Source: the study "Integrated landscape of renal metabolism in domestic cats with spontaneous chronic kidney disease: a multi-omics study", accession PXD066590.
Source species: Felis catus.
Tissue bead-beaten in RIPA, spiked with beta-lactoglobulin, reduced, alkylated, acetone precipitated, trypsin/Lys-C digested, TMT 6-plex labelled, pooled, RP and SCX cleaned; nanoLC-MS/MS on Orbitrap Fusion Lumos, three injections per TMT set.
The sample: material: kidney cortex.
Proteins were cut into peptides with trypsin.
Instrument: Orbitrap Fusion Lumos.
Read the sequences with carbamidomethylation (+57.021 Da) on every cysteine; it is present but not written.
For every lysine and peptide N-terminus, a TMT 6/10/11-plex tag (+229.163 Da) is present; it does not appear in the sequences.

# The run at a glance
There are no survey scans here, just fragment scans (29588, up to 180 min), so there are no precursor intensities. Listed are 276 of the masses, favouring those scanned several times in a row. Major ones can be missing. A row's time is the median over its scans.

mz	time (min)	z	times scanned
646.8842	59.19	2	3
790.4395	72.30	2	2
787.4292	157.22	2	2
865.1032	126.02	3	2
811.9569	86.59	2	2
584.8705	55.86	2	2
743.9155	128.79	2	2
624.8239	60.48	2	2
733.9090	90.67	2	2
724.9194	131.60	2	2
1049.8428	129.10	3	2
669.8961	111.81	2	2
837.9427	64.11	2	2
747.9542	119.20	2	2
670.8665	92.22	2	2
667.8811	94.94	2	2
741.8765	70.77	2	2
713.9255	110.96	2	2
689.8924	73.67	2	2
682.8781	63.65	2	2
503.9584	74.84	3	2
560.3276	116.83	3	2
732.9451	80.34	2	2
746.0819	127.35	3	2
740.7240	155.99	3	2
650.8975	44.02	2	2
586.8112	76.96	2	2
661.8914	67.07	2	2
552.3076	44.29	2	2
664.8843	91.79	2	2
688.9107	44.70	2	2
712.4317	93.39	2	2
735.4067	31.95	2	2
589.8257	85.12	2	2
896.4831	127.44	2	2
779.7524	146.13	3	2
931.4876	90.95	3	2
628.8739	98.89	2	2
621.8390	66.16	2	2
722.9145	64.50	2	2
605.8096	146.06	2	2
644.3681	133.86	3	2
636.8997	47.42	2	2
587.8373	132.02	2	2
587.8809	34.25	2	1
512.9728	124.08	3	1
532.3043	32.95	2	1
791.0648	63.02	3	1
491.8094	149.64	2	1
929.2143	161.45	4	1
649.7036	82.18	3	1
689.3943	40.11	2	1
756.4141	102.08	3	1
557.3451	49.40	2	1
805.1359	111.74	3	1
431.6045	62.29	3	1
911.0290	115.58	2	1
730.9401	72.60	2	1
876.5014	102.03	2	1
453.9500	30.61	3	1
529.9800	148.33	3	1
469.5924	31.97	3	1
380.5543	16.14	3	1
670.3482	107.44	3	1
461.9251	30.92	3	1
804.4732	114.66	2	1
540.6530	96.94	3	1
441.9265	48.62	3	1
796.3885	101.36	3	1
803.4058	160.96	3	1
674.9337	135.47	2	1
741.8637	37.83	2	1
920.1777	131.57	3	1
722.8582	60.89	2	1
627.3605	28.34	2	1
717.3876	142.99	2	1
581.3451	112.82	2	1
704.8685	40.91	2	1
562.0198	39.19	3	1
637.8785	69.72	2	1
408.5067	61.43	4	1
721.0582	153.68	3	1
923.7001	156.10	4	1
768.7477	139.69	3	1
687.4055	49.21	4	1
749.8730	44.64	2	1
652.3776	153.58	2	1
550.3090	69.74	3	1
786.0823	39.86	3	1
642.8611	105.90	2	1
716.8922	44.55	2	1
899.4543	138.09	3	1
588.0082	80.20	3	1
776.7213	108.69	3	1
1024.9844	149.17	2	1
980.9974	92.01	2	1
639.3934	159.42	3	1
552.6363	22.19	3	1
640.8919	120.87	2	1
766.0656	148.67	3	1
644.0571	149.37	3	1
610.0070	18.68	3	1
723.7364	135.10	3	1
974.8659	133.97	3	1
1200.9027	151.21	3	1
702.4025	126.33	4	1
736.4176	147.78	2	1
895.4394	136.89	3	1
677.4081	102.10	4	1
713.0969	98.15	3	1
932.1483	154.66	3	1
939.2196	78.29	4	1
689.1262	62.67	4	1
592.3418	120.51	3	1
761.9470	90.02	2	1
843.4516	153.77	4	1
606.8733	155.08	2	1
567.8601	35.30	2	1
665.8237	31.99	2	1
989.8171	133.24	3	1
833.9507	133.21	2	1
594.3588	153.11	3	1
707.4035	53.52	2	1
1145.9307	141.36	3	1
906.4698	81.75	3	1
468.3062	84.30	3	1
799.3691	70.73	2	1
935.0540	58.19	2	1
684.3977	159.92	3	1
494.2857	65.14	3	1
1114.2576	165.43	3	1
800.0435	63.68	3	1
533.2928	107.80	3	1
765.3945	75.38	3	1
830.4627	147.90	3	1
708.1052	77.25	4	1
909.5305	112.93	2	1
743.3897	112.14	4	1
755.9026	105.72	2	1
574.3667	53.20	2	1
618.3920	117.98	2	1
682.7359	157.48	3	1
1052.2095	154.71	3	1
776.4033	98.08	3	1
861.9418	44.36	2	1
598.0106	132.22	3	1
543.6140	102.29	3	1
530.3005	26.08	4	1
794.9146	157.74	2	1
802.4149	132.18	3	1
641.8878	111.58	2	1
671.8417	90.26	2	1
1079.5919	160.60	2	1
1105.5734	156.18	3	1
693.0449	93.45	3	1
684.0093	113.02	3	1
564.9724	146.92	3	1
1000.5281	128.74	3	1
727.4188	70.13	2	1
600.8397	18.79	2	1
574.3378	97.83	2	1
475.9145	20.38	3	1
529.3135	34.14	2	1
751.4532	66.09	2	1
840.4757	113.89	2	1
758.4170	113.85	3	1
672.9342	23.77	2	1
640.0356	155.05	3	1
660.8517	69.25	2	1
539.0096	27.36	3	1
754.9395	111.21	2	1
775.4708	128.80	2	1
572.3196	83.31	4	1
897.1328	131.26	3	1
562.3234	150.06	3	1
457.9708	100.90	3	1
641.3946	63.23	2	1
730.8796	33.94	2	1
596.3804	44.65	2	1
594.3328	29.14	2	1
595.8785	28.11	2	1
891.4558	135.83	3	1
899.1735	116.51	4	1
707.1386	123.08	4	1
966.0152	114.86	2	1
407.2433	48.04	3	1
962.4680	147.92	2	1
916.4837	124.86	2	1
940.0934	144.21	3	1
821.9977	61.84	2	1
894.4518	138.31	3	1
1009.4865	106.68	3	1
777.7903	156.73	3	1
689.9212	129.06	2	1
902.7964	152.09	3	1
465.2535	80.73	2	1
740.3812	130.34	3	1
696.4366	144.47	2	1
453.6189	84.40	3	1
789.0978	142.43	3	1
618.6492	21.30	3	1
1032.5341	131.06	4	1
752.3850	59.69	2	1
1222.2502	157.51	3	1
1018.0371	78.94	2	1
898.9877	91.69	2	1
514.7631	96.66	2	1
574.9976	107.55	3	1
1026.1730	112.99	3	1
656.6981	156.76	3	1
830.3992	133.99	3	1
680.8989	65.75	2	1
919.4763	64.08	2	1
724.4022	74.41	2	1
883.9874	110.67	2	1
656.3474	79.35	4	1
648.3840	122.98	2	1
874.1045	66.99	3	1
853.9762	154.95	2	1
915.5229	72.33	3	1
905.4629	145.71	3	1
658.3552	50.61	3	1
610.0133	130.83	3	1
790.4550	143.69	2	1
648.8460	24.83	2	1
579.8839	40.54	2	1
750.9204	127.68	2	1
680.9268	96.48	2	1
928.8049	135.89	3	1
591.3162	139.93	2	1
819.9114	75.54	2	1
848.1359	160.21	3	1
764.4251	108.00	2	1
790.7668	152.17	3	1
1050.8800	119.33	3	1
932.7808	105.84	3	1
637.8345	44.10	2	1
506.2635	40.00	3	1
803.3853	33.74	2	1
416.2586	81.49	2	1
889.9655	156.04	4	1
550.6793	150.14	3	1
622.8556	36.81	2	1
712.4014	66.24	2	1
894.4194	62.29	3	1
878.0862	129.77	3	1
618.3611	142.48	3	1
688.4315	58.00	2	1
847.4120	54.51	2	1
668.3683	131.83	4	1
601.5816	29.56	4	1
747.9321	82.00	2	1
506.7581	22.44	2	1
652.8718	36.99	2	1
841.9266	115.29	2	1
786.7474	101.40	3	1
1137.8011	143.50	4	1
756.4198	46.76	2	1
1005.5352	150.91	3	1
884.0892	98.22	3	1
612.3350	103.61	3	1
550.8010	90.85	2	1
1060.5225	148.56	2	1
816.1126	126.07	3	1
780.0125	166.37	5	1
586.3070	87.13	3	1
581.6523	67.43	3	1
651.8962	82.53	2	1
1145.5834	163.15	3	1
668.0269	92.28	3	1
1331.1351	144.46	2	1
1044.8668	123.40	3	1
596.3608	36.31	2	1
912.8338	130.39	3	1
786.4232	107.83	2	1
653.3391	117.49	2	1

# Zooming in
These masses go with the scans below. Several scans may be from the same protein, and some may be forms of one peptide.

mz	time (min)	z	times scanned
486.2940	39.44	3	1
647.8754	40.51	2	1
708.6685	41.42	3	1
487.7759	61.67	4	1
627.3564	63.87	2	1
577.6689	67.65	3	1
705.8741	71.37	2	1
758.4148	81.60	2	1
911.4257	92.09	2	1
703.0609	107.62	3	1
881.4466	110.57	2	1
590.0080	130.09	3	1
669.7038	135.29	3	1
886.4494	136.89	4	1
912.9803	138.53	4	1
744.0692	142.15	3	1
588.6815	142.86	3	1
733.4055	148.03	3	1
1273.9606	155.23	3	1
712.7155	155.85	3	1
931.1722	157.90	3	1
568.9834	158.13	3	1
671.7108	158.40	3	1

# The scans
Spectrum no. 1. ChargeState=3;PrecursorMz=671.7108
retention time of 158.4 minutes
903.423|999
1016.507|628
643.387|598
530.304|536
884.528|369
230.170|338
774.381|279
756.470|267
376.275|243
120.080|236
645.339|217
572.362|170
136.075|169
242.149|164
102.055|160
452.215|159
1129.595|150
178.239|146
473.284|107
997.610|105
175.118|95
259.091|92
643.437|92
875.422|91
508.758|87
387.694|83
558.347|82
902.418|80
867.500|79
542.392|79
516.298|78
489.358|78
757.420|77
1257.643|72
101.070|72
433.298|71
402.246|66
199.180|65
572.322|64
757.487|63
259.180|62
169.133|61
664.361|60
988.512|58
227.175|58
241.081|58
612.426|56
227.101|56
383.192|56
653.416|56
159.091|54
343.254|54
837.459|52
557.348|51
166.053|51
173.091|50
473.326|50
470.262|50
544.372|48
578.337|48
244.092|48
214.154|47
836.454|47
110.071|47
Peak annotations:
y(1) 175.12
y(4) 402.25
y(5) 473.28
y(6) 530.30
y(7) 643.39
y(8) 756.47
y(9) 884.53
y(10) 997.61
b(4) 516.30
b(5) 645.34
b(6) 774.38
b(7) 903.42
b(8) 1016.51
b(9) 1129.60
b(10) 1257.64
y(9)-NH3 867.50
a(7) 875.42
a(8) 988.51
int(LL-CO) 199.18
int(LQ-CO) 214.15
int(LL) 227.18
int(EE-H2O) 241.08
int(LQ) 242.15
int(EE) 259.09
imm. Q 101.07
imm. E 102.06
tag ion 230.17
Best hit: AGASEEELLQIIGAAVGR (high)
Protein: Radical SAM core domain-containing protein (MOCS1, A0ABI7ZWZ7)

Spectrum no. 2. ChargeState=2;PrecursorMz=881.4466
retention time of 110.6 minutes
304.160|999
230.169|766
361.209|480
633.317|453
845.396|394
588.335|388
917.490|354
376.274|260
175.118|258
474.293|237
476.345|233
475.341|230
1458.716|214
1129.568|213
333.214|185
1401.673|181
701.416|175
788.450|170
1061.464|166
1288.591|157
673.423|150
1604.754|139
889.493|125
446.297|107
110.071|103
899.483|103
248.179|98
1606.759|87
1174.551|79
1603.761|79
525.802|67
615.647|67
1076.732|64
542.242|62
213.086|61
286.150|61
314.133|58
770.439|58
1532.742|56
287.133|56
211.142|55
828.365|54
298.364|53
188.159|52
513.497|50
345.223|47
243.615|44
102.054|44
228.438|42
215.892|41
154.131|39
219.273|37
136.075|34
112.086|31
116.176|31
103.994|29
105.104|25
Peak annotations:
y(1) 175.12
y(2) 304.16
y(5) 633.32
y(7) 845.40
y(9) 1061.46
y(10) 1174.55
y(11) 1288.59
y(12) 1401.67
b(1) 361.21
b(2) 474.29
b(3) 588.34
b(4) 701.42
b(5) 788.45
b(6) 917.49
b(8) 1129.57
b(11) 1458.72
y(2)-H2O 286.15
y(2)-NH3 287.13
y(7)-NH3 828.37
b(5)-H2O 770.44
b(6)-H2O 899.48
a(1) 333.21
a(2) 446.30
a(4) 673.42
a(6) 889.49
int(PD) 213.09
int(SEP) 314.13
int(PDTID) 542.24
imm. E 102.05
imm. R-NH3 112.09
tag ion 230.17
Best hit: MINLSEPDTIDER (high)
Protein: Plastin 1 (PLS1, A0ABI7YV17)

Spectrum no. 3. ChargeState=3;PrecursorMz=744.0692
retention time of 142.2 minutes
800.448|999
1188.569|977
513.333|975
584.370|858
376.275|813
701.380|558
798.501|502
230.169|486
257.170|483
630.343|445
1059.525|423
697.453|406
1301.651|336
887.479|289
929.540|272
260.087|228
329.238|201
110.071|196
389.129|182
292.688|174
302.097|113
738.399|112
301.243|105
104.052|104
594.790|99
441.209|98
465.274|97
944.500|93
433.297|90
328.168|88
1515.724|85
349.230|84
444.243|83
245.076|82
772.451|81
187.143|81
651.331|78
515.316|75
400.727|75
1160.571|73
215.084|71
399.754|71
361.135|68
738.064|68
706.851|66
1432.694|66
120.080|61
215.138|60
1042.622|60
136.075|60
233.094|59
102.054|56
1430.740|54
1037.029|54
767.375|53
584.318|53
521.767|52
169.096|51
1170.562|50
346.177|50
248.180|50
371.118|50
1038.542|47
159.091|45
Peak annotations:
y(1) 376.28
y(2) 513.33
y(2)^2 257.17
y(3) 584.37
y(3)^2 292.69
y(4) 697.45
y(4)^2 349.23
y(5) 798.50
y(5)^2 399.75
y(6) 929.54
y(6)^2 465.27
y(7) 1042.62
y(11) 1430.74
b(1) 329.24
b(2) 515.32
b(3) 630.34
b(4) 701.38
b(5) 800.45
b(6) 887.48
b(7) 944.50
b(8) 1059.53
b(9) 1188.57
b(10) 1301.65
b(11) 1432.69
b(9)-H2O 1170.56
b(12)-H2O 1515.72
a(1) 301.24
a(5) 772.45
a(9) 1160.57
parent-H2O^3 738.06
int(TL-CO) 187.14
int(MT-H2O) 215.08
int(TL) 215.14
int(MT) 233.09
int(DE) 245.08
int(SGD) 260.09
int(GDE) 302.10
int(LMT-H2O) 328.17
int(LMT) 346.18
int(SGDE) 389.13
imm. E 102.05
imm. M 104.05
imm. H 110.07
imm. W 159.09
tag ion 230.17
parent-H2O^3 isotope 738.40
Best hit: VWDAVSGDELMTLAHK (high)
Protein: Serine-threonine kinase receptor-associated protein (STRAP, A0ABI7Z2K7)

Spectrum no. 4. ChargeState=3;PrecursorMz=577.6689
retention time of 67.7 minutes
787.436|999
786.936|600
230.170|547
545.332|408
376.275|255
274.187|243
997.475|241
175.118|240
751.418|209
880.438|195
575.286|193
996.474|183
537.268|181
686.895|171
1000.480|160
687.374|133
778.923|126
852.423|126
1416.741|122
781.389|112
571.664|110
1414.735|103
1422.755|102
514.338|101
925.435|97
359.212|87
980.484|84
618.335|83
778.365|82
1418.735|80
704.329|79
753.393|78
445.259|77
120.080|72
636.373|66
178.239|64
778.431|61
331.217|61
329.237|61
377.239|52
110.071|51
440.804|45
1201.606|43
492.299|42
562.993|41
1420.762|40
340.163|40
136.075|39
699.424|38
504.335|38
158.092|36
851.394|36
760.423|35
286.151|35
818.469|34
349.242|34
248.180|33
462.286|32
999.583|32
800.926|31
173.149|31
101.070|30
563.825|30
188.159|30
Peak annotations:
y(1) 376.28
y(3)^2 440.80
y(4)^2 514.34
y(6)^2 636.37
y(7)^2 686.90
b(1) 359.21
b(3) 575.29
b(4) 704.33
b(5) 851.39
a(1) 331.22
parent-H2O^3 571.66
imm. F 120.08
tag ion 230.17
Best hit: ETDEFFKK (high)
Protein: Na(+)/H(+) exchange regulatory cofactor NHE-RF (SLC9A3R1, A0ABI8AF27)

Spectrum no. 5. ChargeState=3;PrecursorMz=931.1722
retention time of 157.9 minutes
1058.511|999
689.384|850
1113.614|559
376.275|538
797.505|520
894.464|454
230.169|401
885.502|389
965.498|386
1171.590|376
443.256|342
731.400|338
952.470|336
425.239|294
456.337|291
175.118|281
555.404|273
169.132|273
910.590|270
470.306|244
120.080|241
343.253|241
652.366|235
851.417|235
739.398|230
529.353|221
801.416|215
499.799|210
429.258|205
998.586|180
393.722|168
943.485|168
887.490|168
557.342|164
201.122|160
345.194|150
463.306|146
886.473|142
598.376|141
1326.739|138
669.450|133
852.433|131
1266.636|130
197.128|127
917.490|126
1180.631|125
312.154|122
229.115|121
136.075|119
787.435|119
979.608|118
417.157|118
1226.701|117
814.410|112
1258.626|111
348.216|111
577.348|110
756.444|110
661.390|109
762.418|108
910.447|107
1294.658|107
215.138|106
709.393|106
Peak annotations:
y(1) 175.12
y(4) 470.31
y(5) 557.34
y(7) 731.40
y(8) 894.46
y(9) 965.50
y(12) 1294.66
b(3) 529.35
b(4) 689.38
b(6) 885.50
b(7) 998.59
b(8) 1113.61
b(9) 1226.70
a(4) 661.39
int(PVID) 425.24
imm. Y 136.08
tag ion 230.17
Best hit: TVVCPVIDIISADTLAYSSSPVVR (high)
Protein: Polypeptide N-acetylgalactosaminyltransferase (GALNT11, A0ABI7ZUJ1)

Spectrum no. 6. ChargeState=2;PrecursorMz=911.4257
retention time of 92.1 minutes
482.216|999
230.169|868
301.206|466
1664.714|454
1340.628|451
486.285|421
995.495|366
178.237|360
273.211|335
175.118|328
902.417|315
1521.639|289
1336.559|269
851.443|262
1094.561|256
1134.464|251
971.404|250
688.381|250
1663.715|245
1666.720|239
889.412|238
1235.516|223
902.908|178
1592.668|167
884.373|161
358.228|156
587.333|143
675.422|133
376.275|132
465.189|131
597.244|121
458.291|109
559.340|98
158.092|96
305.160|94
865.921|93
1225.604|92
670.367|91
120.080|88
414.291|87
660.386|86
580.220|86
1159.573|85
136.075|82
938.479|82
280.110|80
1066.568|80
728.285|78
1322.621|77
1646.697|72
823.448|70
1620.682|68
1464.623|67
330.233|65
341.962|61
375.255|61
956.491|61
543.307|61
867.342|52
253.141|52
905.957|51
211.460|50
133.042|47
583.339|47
Peak annotations:
y(1) 175.12
y(3) 482.22
y(4) 597.24
y(5) 728.29
y(7) 884.37
y(8) 971.40
y(9) 1134.46
y(10) 1235.52
y(11) 1336.56
y(12) 1464.62
y(13) 1521.64
b(1) 301.21
b(2) 358.23
b(3) 486.29
b(4) 587.33
b(5) 688.38
b(6) 851.44
b(7) 938.48
b(8) 995.50
b(9) 1094.56
b(10) 1225.60
b(11) 1340.63
y(1)-NH3 158.09
y(2)-NH3 305.16
y(3)-NH3 465.19
y(4)-NH3 580.22
y(7)-NH3 867.34
b(5)-H2O 670.37
b(11)-H2O 1322.62
a(1) 273.21
a(2) 330.23
a(3) 458.29
a(4) 559.34
a(5) 660.39
a(6) 823.45
a(9) 1066.57
parent-H2O^2 902.42
parent-NH3^2 902.91
imm. F 120.08
imm. C(cam) 133.04
imm. Y 136.08
tag ion 230.17
Best hit: AGQTTYSGVMDCFR (high)
Protein: EF-hand domain-containing protein (SLC25A13, A0ABI7WB65)

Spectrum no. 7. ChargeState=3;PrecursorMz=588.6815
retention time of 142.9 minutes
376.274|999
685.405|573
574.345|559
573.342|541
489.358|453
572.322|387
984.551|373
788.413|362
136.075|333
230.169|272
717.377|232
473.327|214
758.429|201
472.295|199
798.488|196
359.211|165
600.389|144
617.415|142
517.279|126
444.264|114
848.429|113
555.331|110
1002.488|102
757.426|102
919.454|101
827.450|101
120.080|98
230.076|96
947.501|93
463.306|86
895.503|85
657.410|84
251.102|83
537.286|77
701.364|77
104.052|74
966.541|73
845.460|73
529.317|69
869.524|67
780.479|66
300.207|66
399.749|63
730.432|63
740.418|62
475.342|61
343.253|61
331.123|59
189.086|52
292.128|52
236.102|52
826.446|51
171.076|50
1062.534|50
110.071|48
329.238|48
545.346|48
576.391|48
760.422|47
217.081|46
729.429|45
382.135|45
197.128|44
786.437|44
Peak annotations:
y(1) 376.27
y(2) 489.36
y(3) 617.42
y(4) 780.48
y(5) 895.50
y(6) 966.54
b(1) 329.24
b(2) 444.26
b(3) 572.32
b(4) 685.41
b(5) 798.49
b(6) 869.52
b(7) 984.55
y(3)-NH3 600.39
a(4) 657.41
int(YQ) 292.13
imm. Y 136.08
tag ion 230.17
Best hit: VDQLLADYQIK (high)
Protein: Complement C5 (C5, A0ABI7X0N2)

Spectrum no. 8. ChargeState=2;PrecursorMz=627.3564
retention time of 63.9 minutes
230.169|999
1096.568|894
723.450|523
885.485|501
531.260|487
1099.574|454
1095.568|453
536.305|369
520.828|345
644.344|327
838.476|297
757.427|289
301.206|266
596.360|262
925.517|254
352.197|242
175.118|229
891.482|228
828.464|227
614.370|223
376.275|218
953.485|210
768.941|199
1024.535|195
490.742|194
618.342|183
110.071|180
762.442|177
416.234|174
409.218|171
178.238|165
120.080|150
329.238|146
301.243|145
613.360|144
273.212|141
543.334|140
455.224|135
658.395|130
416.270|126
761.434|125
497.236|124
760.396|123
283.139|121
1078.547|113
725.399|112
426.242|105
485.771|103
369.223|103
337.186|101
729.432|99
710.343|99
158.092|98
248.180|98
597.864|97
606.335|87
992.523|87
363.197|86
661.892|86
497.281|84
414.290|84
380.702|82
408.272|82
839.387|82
Peak annotations:
y(1) 175.12
y(3) 369.22
y(4) 426.24
y(5) 497.28
y(7) 723.45
y(8) 838.48
b(1) 301.21
b(2) 416.23
b(3) 531.26
b(4) 644.34
b(5) 757.43
b(6) 828.46
b(7) 885.49
y(1)-NH3 158.09
y(3)-NH3 352.20
y(4)-NH3 409.22
a(1) 273.21
a(5) 729.43
tag ion 230.17
Best hit: ADDILAGPPR (high)
Protein: Thrombospondin-like N-terminal domain-containing protein (COL18A1, A0ABI7ZPG2)
Probably mixed in: ALEAFETSR (2+, m/z 626.84): y(3) 363.20, b(2) 414.29, b(3) 543.33, b(4) 614.37, y(6) 710.34, b(5) 761.43, y(7) 839.39

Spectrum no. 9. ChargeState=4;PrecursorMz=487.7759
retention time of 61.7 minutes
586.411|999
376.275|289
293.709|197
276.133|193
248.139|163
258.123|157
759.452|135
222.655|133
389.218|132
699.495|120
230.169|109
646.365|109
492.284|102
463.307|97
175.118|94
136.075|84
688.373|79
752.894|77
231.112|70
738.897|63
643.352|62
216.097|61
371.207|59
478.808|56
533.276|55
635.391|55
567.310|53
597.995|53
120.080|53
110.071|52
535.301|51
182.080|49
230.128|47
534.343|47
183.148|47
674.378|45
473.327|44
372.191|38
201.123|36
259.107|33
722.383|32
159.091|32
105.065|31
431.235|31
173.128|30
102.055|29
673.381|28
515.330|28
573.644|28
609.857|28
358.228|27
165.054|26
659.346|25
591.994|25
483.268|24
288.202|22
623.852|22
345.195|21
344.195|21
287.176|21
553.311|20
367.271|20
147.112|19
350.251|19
Peak annotations:
y(1) 175.12
y(3)^2 222.66
y(4)^2 287.18
y(8)^2 492.28
y(13)^3 535.30
b(1) 345.20
b(3) 533.28
b(4) 646.37
b(6)^2 483.27
b(8)^2 567.31
b(9)^2 623.85
b(10)^2 688.37
b(11)^2 752.89
b(13)^3 591.99
y(10)-NH3^2 643.35
imm. E 102.06
imm. Y 136.08
tag ion 230.17
Best hit: DTSLYRPALEELRR (high)
Protein: 26S proteasome non-ATPase regulatory subunit 2 (PSMD2, A0ABI7YNY0)

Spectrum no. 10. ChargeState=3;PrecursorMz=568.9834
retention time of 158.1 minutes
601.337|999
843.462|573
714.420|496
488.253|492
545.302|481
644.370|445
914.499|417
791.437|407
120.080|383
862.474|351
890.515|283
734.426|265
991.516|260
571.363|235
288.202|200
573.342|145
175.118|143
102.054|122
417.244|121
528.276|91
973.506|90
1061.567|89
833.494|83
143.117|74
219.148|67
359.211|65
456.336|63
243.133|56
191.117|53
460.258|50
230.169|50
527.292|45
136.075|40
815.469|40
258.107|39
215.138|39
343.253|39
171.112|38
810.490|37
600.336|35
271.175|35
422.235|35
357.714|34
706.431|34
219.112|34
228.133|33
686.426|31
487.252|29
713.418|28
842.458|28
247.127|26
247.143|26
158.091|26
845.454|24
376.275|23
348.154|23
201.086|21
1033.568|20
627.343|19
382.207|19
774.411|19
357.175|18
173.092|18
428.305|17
Peak annotations:
y(1) 175.12
y(2) 288.20
y(3) 417.24
y(4) 545.30
y(5) 644.37
y(6) 791.44
y(7) 862.47
y(8) 991.52
b(1) 359.21
b(2) 488.25
b(3) 601.34
b(4) 714.42
b(5) 843.46
b(6) 914.50
b(7) 1061.57
y(1)-NH3 158.09
y(2)-NH3 271.18
y(4)-H2O 527.29
y(4)-NH3 528.28
y(5)-NH3 627.34
y(6)-NH3 774.41
y(7)-NH3 845.45
y(8)-H2O 973.51
y(8)-H2O^2 487.25
y(10)-H2O^2 600.34
a(2) 460.26
a(3) 573.34
a(4) 686.43
a(5) 815.47
a(7) 1033.57
int(EA-CO) 173.09
int(AF-CO) 191.12
int(EA) 201.09
int(EI-CO) 215.14
int(AF) 219.11
int(FV-CO) 219.15
int(VQ) 228.13
int(EI) 243.13
int(FV) 247.14
int(QE) 258.11
int(EAF) 348.15
int(VQE) 357.18
imm. E 102.05
imm. F 120.08
tag ion 230.17
Best hit: EEIIEAFVQELR (high)
Protein: WH1 domain-containing protein (VASP, A0ABI8AJN7)

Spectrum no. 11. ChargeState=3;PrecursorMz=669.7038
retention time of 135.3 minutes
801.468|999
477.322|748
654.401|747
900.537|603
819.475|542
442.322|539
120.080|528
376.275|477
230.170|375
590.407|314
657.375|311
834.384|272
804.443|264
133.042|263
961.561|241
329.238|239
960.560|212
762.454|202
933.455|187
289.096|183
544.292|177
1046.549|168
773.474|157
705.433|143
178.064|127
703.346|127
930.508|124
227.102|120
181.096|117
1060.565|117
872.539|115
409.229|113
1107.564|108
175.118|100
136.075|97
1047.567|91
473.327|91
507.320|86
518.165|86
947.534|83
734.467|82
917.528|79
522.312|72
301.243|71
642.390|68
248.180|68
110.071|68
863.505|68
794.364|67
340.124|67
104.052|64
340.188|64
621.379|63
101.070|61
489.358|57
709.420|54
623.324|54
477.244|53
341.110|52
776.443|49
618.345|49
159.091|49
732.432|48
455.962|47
Peak annotations:
y(1) 376.28
y(2) 477.32
y(3) 590.41
y(4) 705.43
y(5) 762.45
y(6) 819.48
y(7) 947.53
y(8) 1107.56
b(1) 329.24
b(2) 442.32
b(4) 654.40
b(5) 801.47
b(6) 900.54
b(7) 1060.57
y(7)-NH3 930.51
a(1) 301.24
a(5) 773.47
a(6) 872.54
int(CQ) 289.10
imm. Q 101.07
imm. F 120.08
imm. C(cam) 133.04
tag ion 230.17
Best hit: VIPDFVCQGGDITK (high)
Protein: RAN binding protein 2 (RANBP2, A0ABI7W1R7)

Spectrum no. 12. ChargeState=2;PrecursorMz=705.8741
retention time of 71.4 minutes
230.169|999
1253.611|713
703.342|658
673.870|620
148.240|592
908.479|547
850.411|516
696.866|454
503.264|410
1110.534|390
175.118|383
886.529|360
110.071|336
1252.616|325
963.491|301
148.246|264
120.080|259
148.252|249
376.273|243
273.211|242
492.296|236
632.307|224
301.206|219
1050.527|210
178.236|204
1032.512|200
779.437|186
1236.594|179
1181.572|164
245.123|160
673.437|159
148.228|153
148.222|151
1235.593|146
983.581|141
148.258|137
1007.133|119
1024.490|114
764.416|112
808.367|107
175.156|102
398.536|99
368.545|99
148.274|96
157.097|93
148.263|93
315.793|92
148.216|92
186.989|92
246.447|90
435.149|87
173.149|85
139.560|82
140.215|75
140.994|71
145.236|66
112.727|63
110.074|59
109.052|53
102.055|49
Peak annotations:
y(1) 175.12
y(7) 779.44
y(8) 908.48
y(10) 1110.53
b(1) 301.21
b(3) 503.26
b(4) 632.31
b(5) 703.34
b(6) 850.41
b(7) 963.49
b(8) 1050.53
y(2)-NH3 245.12
b(8)-H2O 1032.51
a(1) 273.21
parent-H2O^2 696.87
imm. E 102.06
imm. F 120.08
tag ion 230.17
Best hit: ASDEAFLSVSR (high)
Protein: AB hydrolase-1 domain-containing protein (EPHX2, A0ABI7ZL20)

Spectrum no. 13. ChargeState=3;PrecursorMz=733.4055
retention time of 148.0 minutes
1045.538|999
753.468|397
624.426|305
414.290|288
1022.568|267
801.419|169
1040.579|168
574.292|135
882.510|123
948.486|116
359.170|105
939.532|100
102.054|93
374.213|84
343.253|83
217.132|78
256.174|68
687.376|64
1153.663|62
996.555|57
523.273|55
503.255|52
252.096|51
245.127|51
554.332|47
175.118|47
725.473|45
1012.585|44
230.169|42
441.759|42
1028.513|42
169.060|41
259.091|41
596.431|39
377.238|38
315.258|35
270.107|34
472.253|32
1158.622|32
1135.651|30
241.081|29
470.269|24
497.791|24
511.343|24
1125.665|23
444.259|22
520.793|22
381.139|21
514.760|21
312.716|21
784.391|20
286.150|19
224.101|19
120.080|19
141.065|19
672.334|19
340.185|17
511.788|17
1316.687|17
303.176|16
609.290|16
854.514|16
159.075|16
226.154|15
Peak annotations:
y(1) 175.12
y(2) 303.18
y(3) 374.21
y(4) 503.26
y(5) 574.29
y(6) 687.38
y(7) 801.42
y(8) 948.49
y(9) 1045.54
y(9)^2 523.27
y(10) 1158.62
y(12) 1316.69
b(1) 343.25
b(2) 414.29
b(3) 511.34
b(4) 624.43
b(5) 753.47
b(6) 882.51
b(7) 939.53
b(8) 1040.58
b(9) 1153.66
y(2)-NH3 286.15
y(7)-NH3 784.39
y(9)-NH3 1028.51
y(9)-NH3^2 514.76
b(8)-H2O 1022.57
b(9)-H2O 1135.65
a(1) 315.26
a(4) 596.43
a(5) 725.47
a(6) 854.51
a(8) 1012.59
a(9) 1125.67
int(GT-H2O) 141.07
int(GT) 159.08
int(PF-CO) 217.13
int(EE-H2O) 241.08
int(PF) 245.13
int(EE) 259.09
int(PLE) 340.19
int(PFN) 359.17
int(LPFN) 472.25
int(PFNLAE) 672.33
imm. E 102.05
imm. F 120.08
tag ion 230.17
Best hit: IAPLEEGTLPFNLAEAQR (high)
Protein: EF-hand domain-containing protein (SLC25A13, A0ABI7WB65)

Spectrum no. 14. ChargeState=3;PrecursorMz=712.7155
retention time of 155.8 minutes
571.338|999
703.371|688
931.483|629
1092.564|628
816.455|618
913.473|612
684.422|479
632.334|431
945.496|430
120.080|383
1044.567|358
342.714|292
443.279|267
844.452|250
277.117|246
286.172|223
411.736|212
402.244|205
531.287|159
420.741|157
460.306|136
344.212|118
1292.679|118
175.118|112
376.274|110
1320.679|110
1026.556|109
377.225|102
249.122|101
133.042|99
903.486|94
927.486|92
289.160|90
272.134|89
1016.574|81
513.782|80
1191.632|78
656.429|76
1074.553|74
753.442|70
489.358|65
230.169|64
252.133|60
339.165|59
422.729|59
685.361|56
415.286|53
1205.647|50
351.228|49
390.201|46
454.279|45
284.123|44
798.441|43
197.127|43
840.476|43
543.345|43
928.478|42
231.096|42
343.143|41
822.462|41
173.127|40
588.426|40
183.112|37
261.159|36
Peak annotations:
y(1) 175.12
y(2) 289.16
y(3) 402.24
y(4) 531.29
y(5) 632.33
y(6) 703.37
y(7) 816.46
y(8) 945.50
y(9) 1092.56
y(10) 1205.65
y(11) 1292.68
b(1) 344.21
b(2) 443.28
b(3) 571.34
b(4) 684.42
b(5) 844.45
b(6) 931.48
b(7) 1044.57
b(8) 1191.63
b(9) 1320.68
y(2)-NH3 272.13
y(6)-H2O 685.36
y(7)-H2O 798.44
y(8)-H2O 927.49
y(8)-NH3 928.48
y(9)-H2O 1074.55
b(6)-H2O 913.47
b(7)-H2O 1026.56
a(2) 415.29
a(3) 543.35
a(4) 656.43
a(6) 903.49
a(7) 1016.57
int(TE) 231.10
int(FE-CO) 249.12
int(IF) 261.16
int(FE) 277.12
int(IAT) 286.17
int(IFE) 390.20
imm. F 120.08
imm. C(cam) 133.04
tag ion 230.17
Best hit: NVQICSIFEIATELNR (high)
Protein: Dihydrolipoamide acetyltransferase component of pyruvate dehydrogenase complex (DBT, A0ABI7YYP4)

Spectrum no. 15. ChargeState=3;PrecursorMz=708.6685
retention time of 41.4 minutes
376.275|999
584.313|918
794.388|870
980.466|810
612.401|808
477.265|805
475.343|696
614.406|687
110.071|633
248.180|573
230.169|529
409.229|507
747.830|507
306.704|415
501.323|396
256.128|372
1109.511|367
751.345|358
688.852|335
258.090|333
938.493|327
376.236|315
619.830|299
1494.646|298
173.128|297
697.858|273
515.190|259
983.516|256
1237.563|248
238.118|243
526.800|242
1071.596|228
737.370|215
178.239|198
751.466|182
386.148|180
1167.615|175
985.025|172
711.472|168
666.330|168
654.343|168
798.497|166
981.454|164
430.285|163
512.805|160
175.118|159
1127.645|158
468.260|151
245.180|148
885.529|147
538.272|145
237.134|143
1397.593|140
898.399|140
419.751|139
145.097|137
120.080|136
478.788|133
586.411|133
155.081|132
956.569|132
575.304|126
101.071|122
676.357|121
Peak annotations: none
Best hit: unknown

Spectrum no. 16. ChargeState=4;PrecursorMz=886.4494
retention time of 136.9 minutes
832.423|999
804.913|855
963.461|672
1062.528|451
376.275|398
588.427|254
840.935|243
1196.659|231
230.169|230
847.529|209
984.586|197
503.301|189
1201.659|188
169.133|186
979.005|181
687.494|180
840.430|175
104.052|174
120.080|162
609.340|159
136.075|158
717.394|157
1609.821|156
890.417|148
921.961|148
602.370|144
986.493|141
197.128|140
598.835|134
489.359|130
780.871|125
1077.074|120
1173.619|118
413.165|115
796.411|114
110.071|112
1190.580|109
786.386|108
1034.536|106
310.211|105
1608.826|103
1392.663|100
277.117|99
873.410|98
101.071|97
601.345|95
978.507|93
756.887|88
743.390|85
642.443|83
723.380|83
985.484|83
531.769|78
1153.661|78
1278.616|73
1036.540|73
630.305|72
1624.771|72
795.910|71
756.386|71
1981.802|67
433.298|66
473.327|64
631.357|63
Peak annotations:
y(1) 376.28
y(2) 489.36
y(3) 588.43
y(4) 687.49
y(5) 847.53
y(6) 984.59
y(8) 1196.66
y(8)^2 598.84
y(11)^2 756.39
y(12) 1608.83
y(12)^2 804.91
y(13)^2 840.43
y(14)^2 921.96
y(15)^2 978.51
b(3) 503.30
b(4) 602.37
b(5) 717.39
b(6) 832.42
b(7) 963.46
b(8) 1062.53
b(9) 1190.58
y(12)-H2O^2 795.91
a(8) 1034.54
int(PV-CO) 169.13
int(PV) 197.13
int(PVL) 310.21
int(PGEE) 413.17
imm. Q 101.07
imm. M 104.05
imm. H 110.07
imm. Y 136.08
tag ion 230.17
y(11)^2 isotope 756.89
y(12)-H2O^2 isotope 796.41
y(13)^2 isotope 840.94
y(15)^2 isotope 979.01
y(12) isotope 1609.82
Best hit: SSVVDDMVQSNPVLYAPGEEPDHCVVIK (high)
Protein: Inositol-3-phosphate synthase 1 (ISYNA1, A0ABI8ANK3)

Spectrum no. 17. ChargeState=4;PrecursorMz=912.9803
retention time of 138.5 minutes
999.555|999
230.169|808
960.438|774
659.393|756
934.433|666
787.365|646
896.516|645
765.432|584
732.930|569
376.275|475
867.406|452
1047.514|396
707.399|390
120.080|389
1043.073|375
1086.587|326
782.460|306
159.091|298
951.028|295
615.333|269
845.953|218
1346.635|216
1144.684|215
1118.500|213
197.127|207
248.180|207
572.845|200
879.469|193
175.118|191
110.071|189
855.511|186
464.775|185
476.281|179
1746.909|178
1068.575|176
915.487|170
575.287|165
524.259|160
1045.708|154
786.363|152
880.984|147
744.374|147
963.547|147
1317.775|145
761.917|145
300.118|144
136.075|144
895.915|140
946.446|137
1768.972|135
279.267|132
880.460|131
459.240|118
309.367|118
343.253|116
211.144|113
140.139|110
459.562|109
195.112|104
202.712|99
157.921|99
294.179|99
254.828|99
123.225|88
Peak annotations:
y(1) 175.12
y(4) 476.28
y(8) 1144.68
y(8)^2 572.85
y(14)^2 845.95
y(16)^2 951.03
y(17)^2 999.56
y(18)^2 1043.07
y(19)^2 1086.59
b(3) 575.29
b(5) 787.37
b(6) 934.43
b(7) 1047.51
b(10)-H2O 1346.64
imm. F 120.08
tag ion 230.17
Best hit: SEEPDFITESISSPPISSGTVDKPVDLSTR (fairly high)
Protein: RAN binding protein 2 (RANBP2, A0ABI7W1R7)

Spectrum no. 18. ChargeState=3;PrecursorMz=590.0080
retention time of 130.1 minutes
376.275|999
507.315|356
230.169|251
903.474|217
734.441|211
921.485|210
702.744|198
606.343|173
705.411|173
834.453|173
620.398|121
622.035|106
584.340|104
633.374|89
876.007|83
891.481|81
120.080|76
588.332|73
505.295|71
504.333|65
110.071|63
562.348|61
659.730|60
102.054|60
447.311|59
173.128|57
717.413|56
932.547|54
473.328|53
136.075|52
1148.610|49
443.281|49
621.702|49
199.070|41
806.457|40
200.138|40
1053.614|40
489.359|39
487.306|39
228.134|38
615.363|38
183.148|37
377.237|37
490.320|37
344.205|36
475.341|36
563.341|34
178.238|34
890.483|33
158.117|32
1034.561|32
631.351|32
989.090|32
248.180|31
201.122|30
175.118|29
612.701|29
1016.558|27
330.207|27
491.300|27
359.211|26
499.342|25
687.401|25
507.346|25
Peak annotations:
y(1) 376.28
y(2) 507.32
y(3) 620.40
y(4) 734.44
b(1) 377.24
b(2) 505.30
b(3) 606.34
b(4) 705.41
b(5) 834.45
b(6) 921.49
b(7) 1034.56
b(8) 1148.61
y(4)-NH3 717.41
y(4)-NH3^2 359.21
b(3)-H2O 588.33
b(4)-H2O 687.40
b(6)-H2O 903.47
b(7)-H2O 1016.56
a(5) 806.46
int(TV-CO) 173.13
int(IN-CO) 200.14
int(TV) 201.12
int(IN) 228.13
imm. E 102.05
imm. F 120.08
tag ion 230.17
Best hit: FQTVESINLMK (high)
Protein: Platelet-activating factor acetylhydrolase (PAFAH2, A0ABI8APY9)

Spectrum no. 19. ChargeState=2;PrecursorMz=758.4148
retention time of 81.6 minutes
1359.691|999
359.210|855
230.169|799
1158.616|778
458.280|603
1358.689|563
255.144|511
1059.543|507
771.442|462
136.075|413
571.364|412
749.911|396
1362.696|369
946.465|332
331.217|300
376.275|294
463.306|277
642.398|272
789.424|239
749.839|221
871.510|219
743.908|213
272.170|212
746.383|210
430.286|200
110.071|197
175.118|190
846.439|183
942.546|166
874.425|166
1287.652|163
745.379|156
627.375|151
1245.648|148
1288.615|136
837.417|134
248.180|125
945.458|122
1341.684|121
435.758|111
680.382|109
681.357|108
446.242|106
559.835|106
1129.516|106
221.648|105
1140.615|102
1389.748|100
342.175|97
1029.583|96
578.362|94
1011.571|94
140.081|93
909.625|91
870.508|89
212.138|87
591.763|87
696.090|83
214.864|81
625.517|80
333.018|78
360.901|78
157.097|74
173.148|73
Peak annotations:
y(1) 175.12
y(2) 272.17
y(7) 745.38
y(8) 874.43
y(9) 945.46
b(1) 359.21
b(2) 458.28
b(3) 571.36
b(4) 642.40
b(5) 771.44
b(6) 870.51
y(2)-NH3 255.14
y(3)-NH3 342.18
a(1) 331.22
a(2) 430.29
tag ion 230.17
Best hit: EVLAEVASESPR (high)
Protein: Na(+)/H(+) exchange regulatory cofactor NHE-RF (SLC9A3R1, A0ABI8AF27)

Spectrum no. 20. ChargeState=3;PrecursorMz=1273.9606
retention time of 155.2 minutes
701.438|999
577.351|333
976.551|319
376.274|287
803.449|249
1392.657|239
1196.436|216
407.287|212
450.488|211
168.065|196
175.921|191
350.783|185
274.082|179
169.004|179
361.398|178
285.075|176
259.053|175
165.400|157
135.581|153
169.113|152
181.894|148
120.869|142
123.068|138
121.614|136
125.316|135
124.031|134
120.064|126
Peak annotations:
y(1) 376.27
y(4) 701.44
y(7) 976.55
b(3) 577.35
b(5) 803.45
b(10) 1392.66
Best hit: ISFPETTEEELEEIASENSDSIYSSTPEVK as its M+1 isotope (low)
Protein: Serine-threonine kinase receptor-associated protein (STRAP, A0ABI7Z2K7), if the peptide is right

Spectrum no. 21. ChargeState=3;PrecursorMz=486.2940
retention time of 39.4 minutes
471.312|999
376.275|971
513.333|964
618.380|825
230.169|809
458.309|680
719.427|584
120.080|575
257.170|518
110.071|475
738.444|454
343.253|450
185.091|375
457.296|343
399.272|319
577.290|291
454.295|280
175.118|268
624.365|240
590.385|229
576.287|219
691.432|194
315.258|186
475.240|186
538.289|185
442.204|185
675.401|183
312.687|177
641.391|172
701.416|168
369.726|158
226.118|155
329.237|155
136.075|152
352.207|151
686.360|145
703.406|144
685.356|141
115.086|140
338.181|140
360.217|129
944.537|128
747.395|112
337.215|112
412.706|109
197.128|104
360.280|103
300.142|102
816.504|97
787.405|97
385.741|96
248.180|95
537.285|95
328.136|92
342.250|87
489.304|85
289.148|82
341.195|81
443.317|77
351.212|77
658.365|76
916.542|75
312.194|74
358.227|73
Peak annotations:
y(1) 376.28
y(2) 513.33
y(2)^2 257.17
y(3) 641.39
y(4) 738.44
y(4)^2 369.73
b(1) 343.25
b(2) 471.31
b(3) 618.38
b(4) 719.43
b(6) 944.54
y(3)-NH3 624.37
y(3)-NH3^2 312.69
b(4)-H2O 701.42
a(1) 315.26
a(2) 443.32
a(3) 590.39
a(4) 691.43
a(6) 916.54
int(PQ) 226.12
imm. H 110.07
imm. F 120.08
tag ion 230.17
Best hit: LQFTPQHK (high)
Protein: PH domain-containing protein (FERMT2, A0ABI7WSM4)

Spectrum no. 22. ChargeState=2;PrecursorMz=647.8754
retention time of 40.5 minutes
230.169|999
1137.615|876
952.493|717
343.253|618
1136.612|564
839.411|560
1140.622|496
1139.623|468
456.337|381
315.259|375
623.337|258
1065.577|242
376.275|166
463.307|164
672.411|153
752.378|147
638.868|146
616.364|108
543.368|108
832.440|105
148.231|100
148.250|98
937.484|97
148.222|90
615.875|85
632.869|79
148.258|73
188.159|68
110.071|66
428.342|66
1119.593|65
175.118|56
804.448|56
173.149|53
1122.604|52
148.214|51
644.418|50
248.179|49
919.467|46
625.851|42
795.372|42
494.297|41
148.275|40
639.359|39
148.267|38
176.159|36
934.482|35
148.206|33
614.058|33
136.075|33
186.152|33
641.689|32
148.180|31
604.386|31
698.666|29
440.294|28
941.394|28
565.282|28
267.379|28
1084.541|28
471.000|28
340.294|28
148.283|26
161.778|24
Peak annotations:
y(1) 376.28
y(2) 463.31
y(3) 623.34
y(4) 752.38
y(5) 839.41
y(6) 952.49
b(1) 343.25
b(2) 456.34
b(3) 543.37
b(4) 672.41
b(5) 832.44
b(6) 919.47
y(6)-H2O 934.48
a(1) 315.26
a(2) 428.34
a(4) 644.42
a(5) 804.45
parent-H2O^2 638.87
parent-NH3^2 639.36
tag ion 230.17
Best hit: IISECSK (high)
Protein: Translocase of outer mitochondrial membrane 70 (TOMM70, A0ABI7X7H0)

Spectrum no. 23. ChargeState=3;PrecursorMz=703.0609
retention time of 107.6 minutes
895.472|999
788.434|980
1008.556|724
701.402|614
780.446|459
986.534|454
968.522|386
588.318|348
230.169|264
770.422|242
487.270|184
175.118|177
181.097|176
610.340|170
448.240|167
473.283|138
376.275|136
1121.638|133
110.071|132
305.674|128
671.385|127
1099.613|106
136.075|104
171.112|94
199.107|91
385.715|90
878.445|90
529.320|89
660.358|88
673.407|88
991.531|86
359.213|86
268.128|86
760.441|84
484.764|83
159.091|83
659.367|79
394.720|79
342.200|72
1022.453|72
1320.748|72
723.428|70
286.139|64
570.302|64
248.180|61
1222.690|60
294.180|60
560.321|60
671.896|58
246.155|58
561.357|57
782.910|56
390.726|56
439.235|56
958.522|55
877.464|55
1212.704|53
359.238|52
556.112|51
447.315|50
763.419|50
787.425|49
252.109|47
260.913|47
Peak annotations:
y(1) 175.12
y(2) 246.16
y(3) 359.24
y(4) 473.28
y(5) 610.34
y(5)^2 305.67
y(6) 723.43
y(7) 780.45
y(7)^2 390.73
y(8) 895.47
y(8)^2 448.24
y(9) 1008.56
y(10) 1121.64
y(11) 1222.69
b(1) 359.21
b(2) 487.27
b(3) 588.32
b(4) 701.40
b(5) 788.43
b(7) 986.53
b(8) 1099.61
b(9) 1212.70
y(7)-NH3 763.42
y(8)-NH3 878.45
y(9)-NH3 991.53
b(3)-H2O 570.30
b(5)-H2O 770.42
b(7)-H2O 968.52
b(16)-NH3^2 958.52
a(3) 560.32
a(4) 673.41
a(5) 760.44
int(GL) 171.11
int(PT-H2O) 181.10
int(PT) 199.11
int(HN) 252.11
int(SPT-H2O) 268.13
int(SPT) 286.14
int(IIN[+0.9840]) 342.20
imm. H 110.07
tag ion 230.17
Best hit: EQTLSPTIIN[+0.9840]GLHNIAR (high)
Protein: Protein transport protein Sec31A (SEC31A, A0ABI7YAX8)

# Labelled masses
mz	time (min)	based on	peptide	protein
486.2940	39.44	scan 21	LQFTPQHK	FERMT2
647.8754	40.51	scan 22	IISECSK	TOMM70
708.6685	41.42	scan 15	unknown	-
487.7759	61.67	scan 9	DTSLYRPALEELRR	PSMD2
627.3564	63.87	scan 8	ADDILAGPPR	COL18A1
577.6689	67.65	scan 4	ETDEFFKK	SLC9A3R1
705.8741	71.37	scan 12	ASDEAFLSVSR	EPHX2
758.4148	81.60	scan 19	EVLAEVASESPR	SLC9A3R1
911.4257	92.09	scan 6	AGQTTYSGVMDCFR	SLC25A13
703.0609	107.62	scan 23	EQTLSPTIIN[+0.9840]GLHNIAR	SEC31A
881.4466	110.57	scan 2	MINLSEPDTIDER	PLS1
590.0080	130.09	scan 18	FQTVESINLMK	PAFAH2
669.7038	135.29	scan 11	VIPDFVCQGGDITK	RANBP2
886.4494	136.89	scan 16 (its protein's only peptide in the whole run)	SSVVDDMVQSNPVLYAPGEEPDHCVVIK	ISYNA1 (rests on one peptide)
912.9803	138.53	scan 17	SEEPDFITESISSPPISSGTVDKPVDLSTR	RANBP2
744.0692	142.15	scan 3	VWDAVSGDELMTLAHK	STRAP
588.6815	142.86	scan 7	VDQLLADYQIK	Complement C5 (A0ABI7X0N2)
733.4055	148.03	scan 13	IAPLEEGTLPFNLAEAQR	SLC25A13
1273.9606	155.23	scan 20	ISFPETTEEELEEIASENSDSIYSSTPEVK as its M+1 isotope (uncertain)	STRAP, if the peptide is right
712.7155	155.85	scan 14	NVQICSIFEIATELNR	DBT
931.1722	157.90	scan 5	TVVCPVIDIISADTLAYSSSPVVR	GALNT11
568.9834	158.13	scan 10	EEIIEAFVQELR	VASP
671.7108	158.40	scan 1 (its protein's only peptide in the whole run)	AGASEEELLQIIGAAVGR	MOCS1 (rests on one peptide)

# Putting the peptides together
- Scans 4 and 19: 2 peptides of Na(+)/H(+) exchange regulatory cofactor NHE-RF (SLC9A3R1, A0ABI8AF27). These scans cover residues 241-248 and 278-289 of its 366 residues.
- Scans 6 and 13: 2 peptides of EF-hand domain-containing protein (SLC25A13, A0ABI7WB65). These scans cover residues 309-326 and 570-583 of its 691 residues.
- Scans 11 and 17: 2 peptides of RAN binding protein 2 (RANBP2, A0ABI7W1R7). These scans cover residues 2643-2672 and 2961-2974 of its 3069 residues.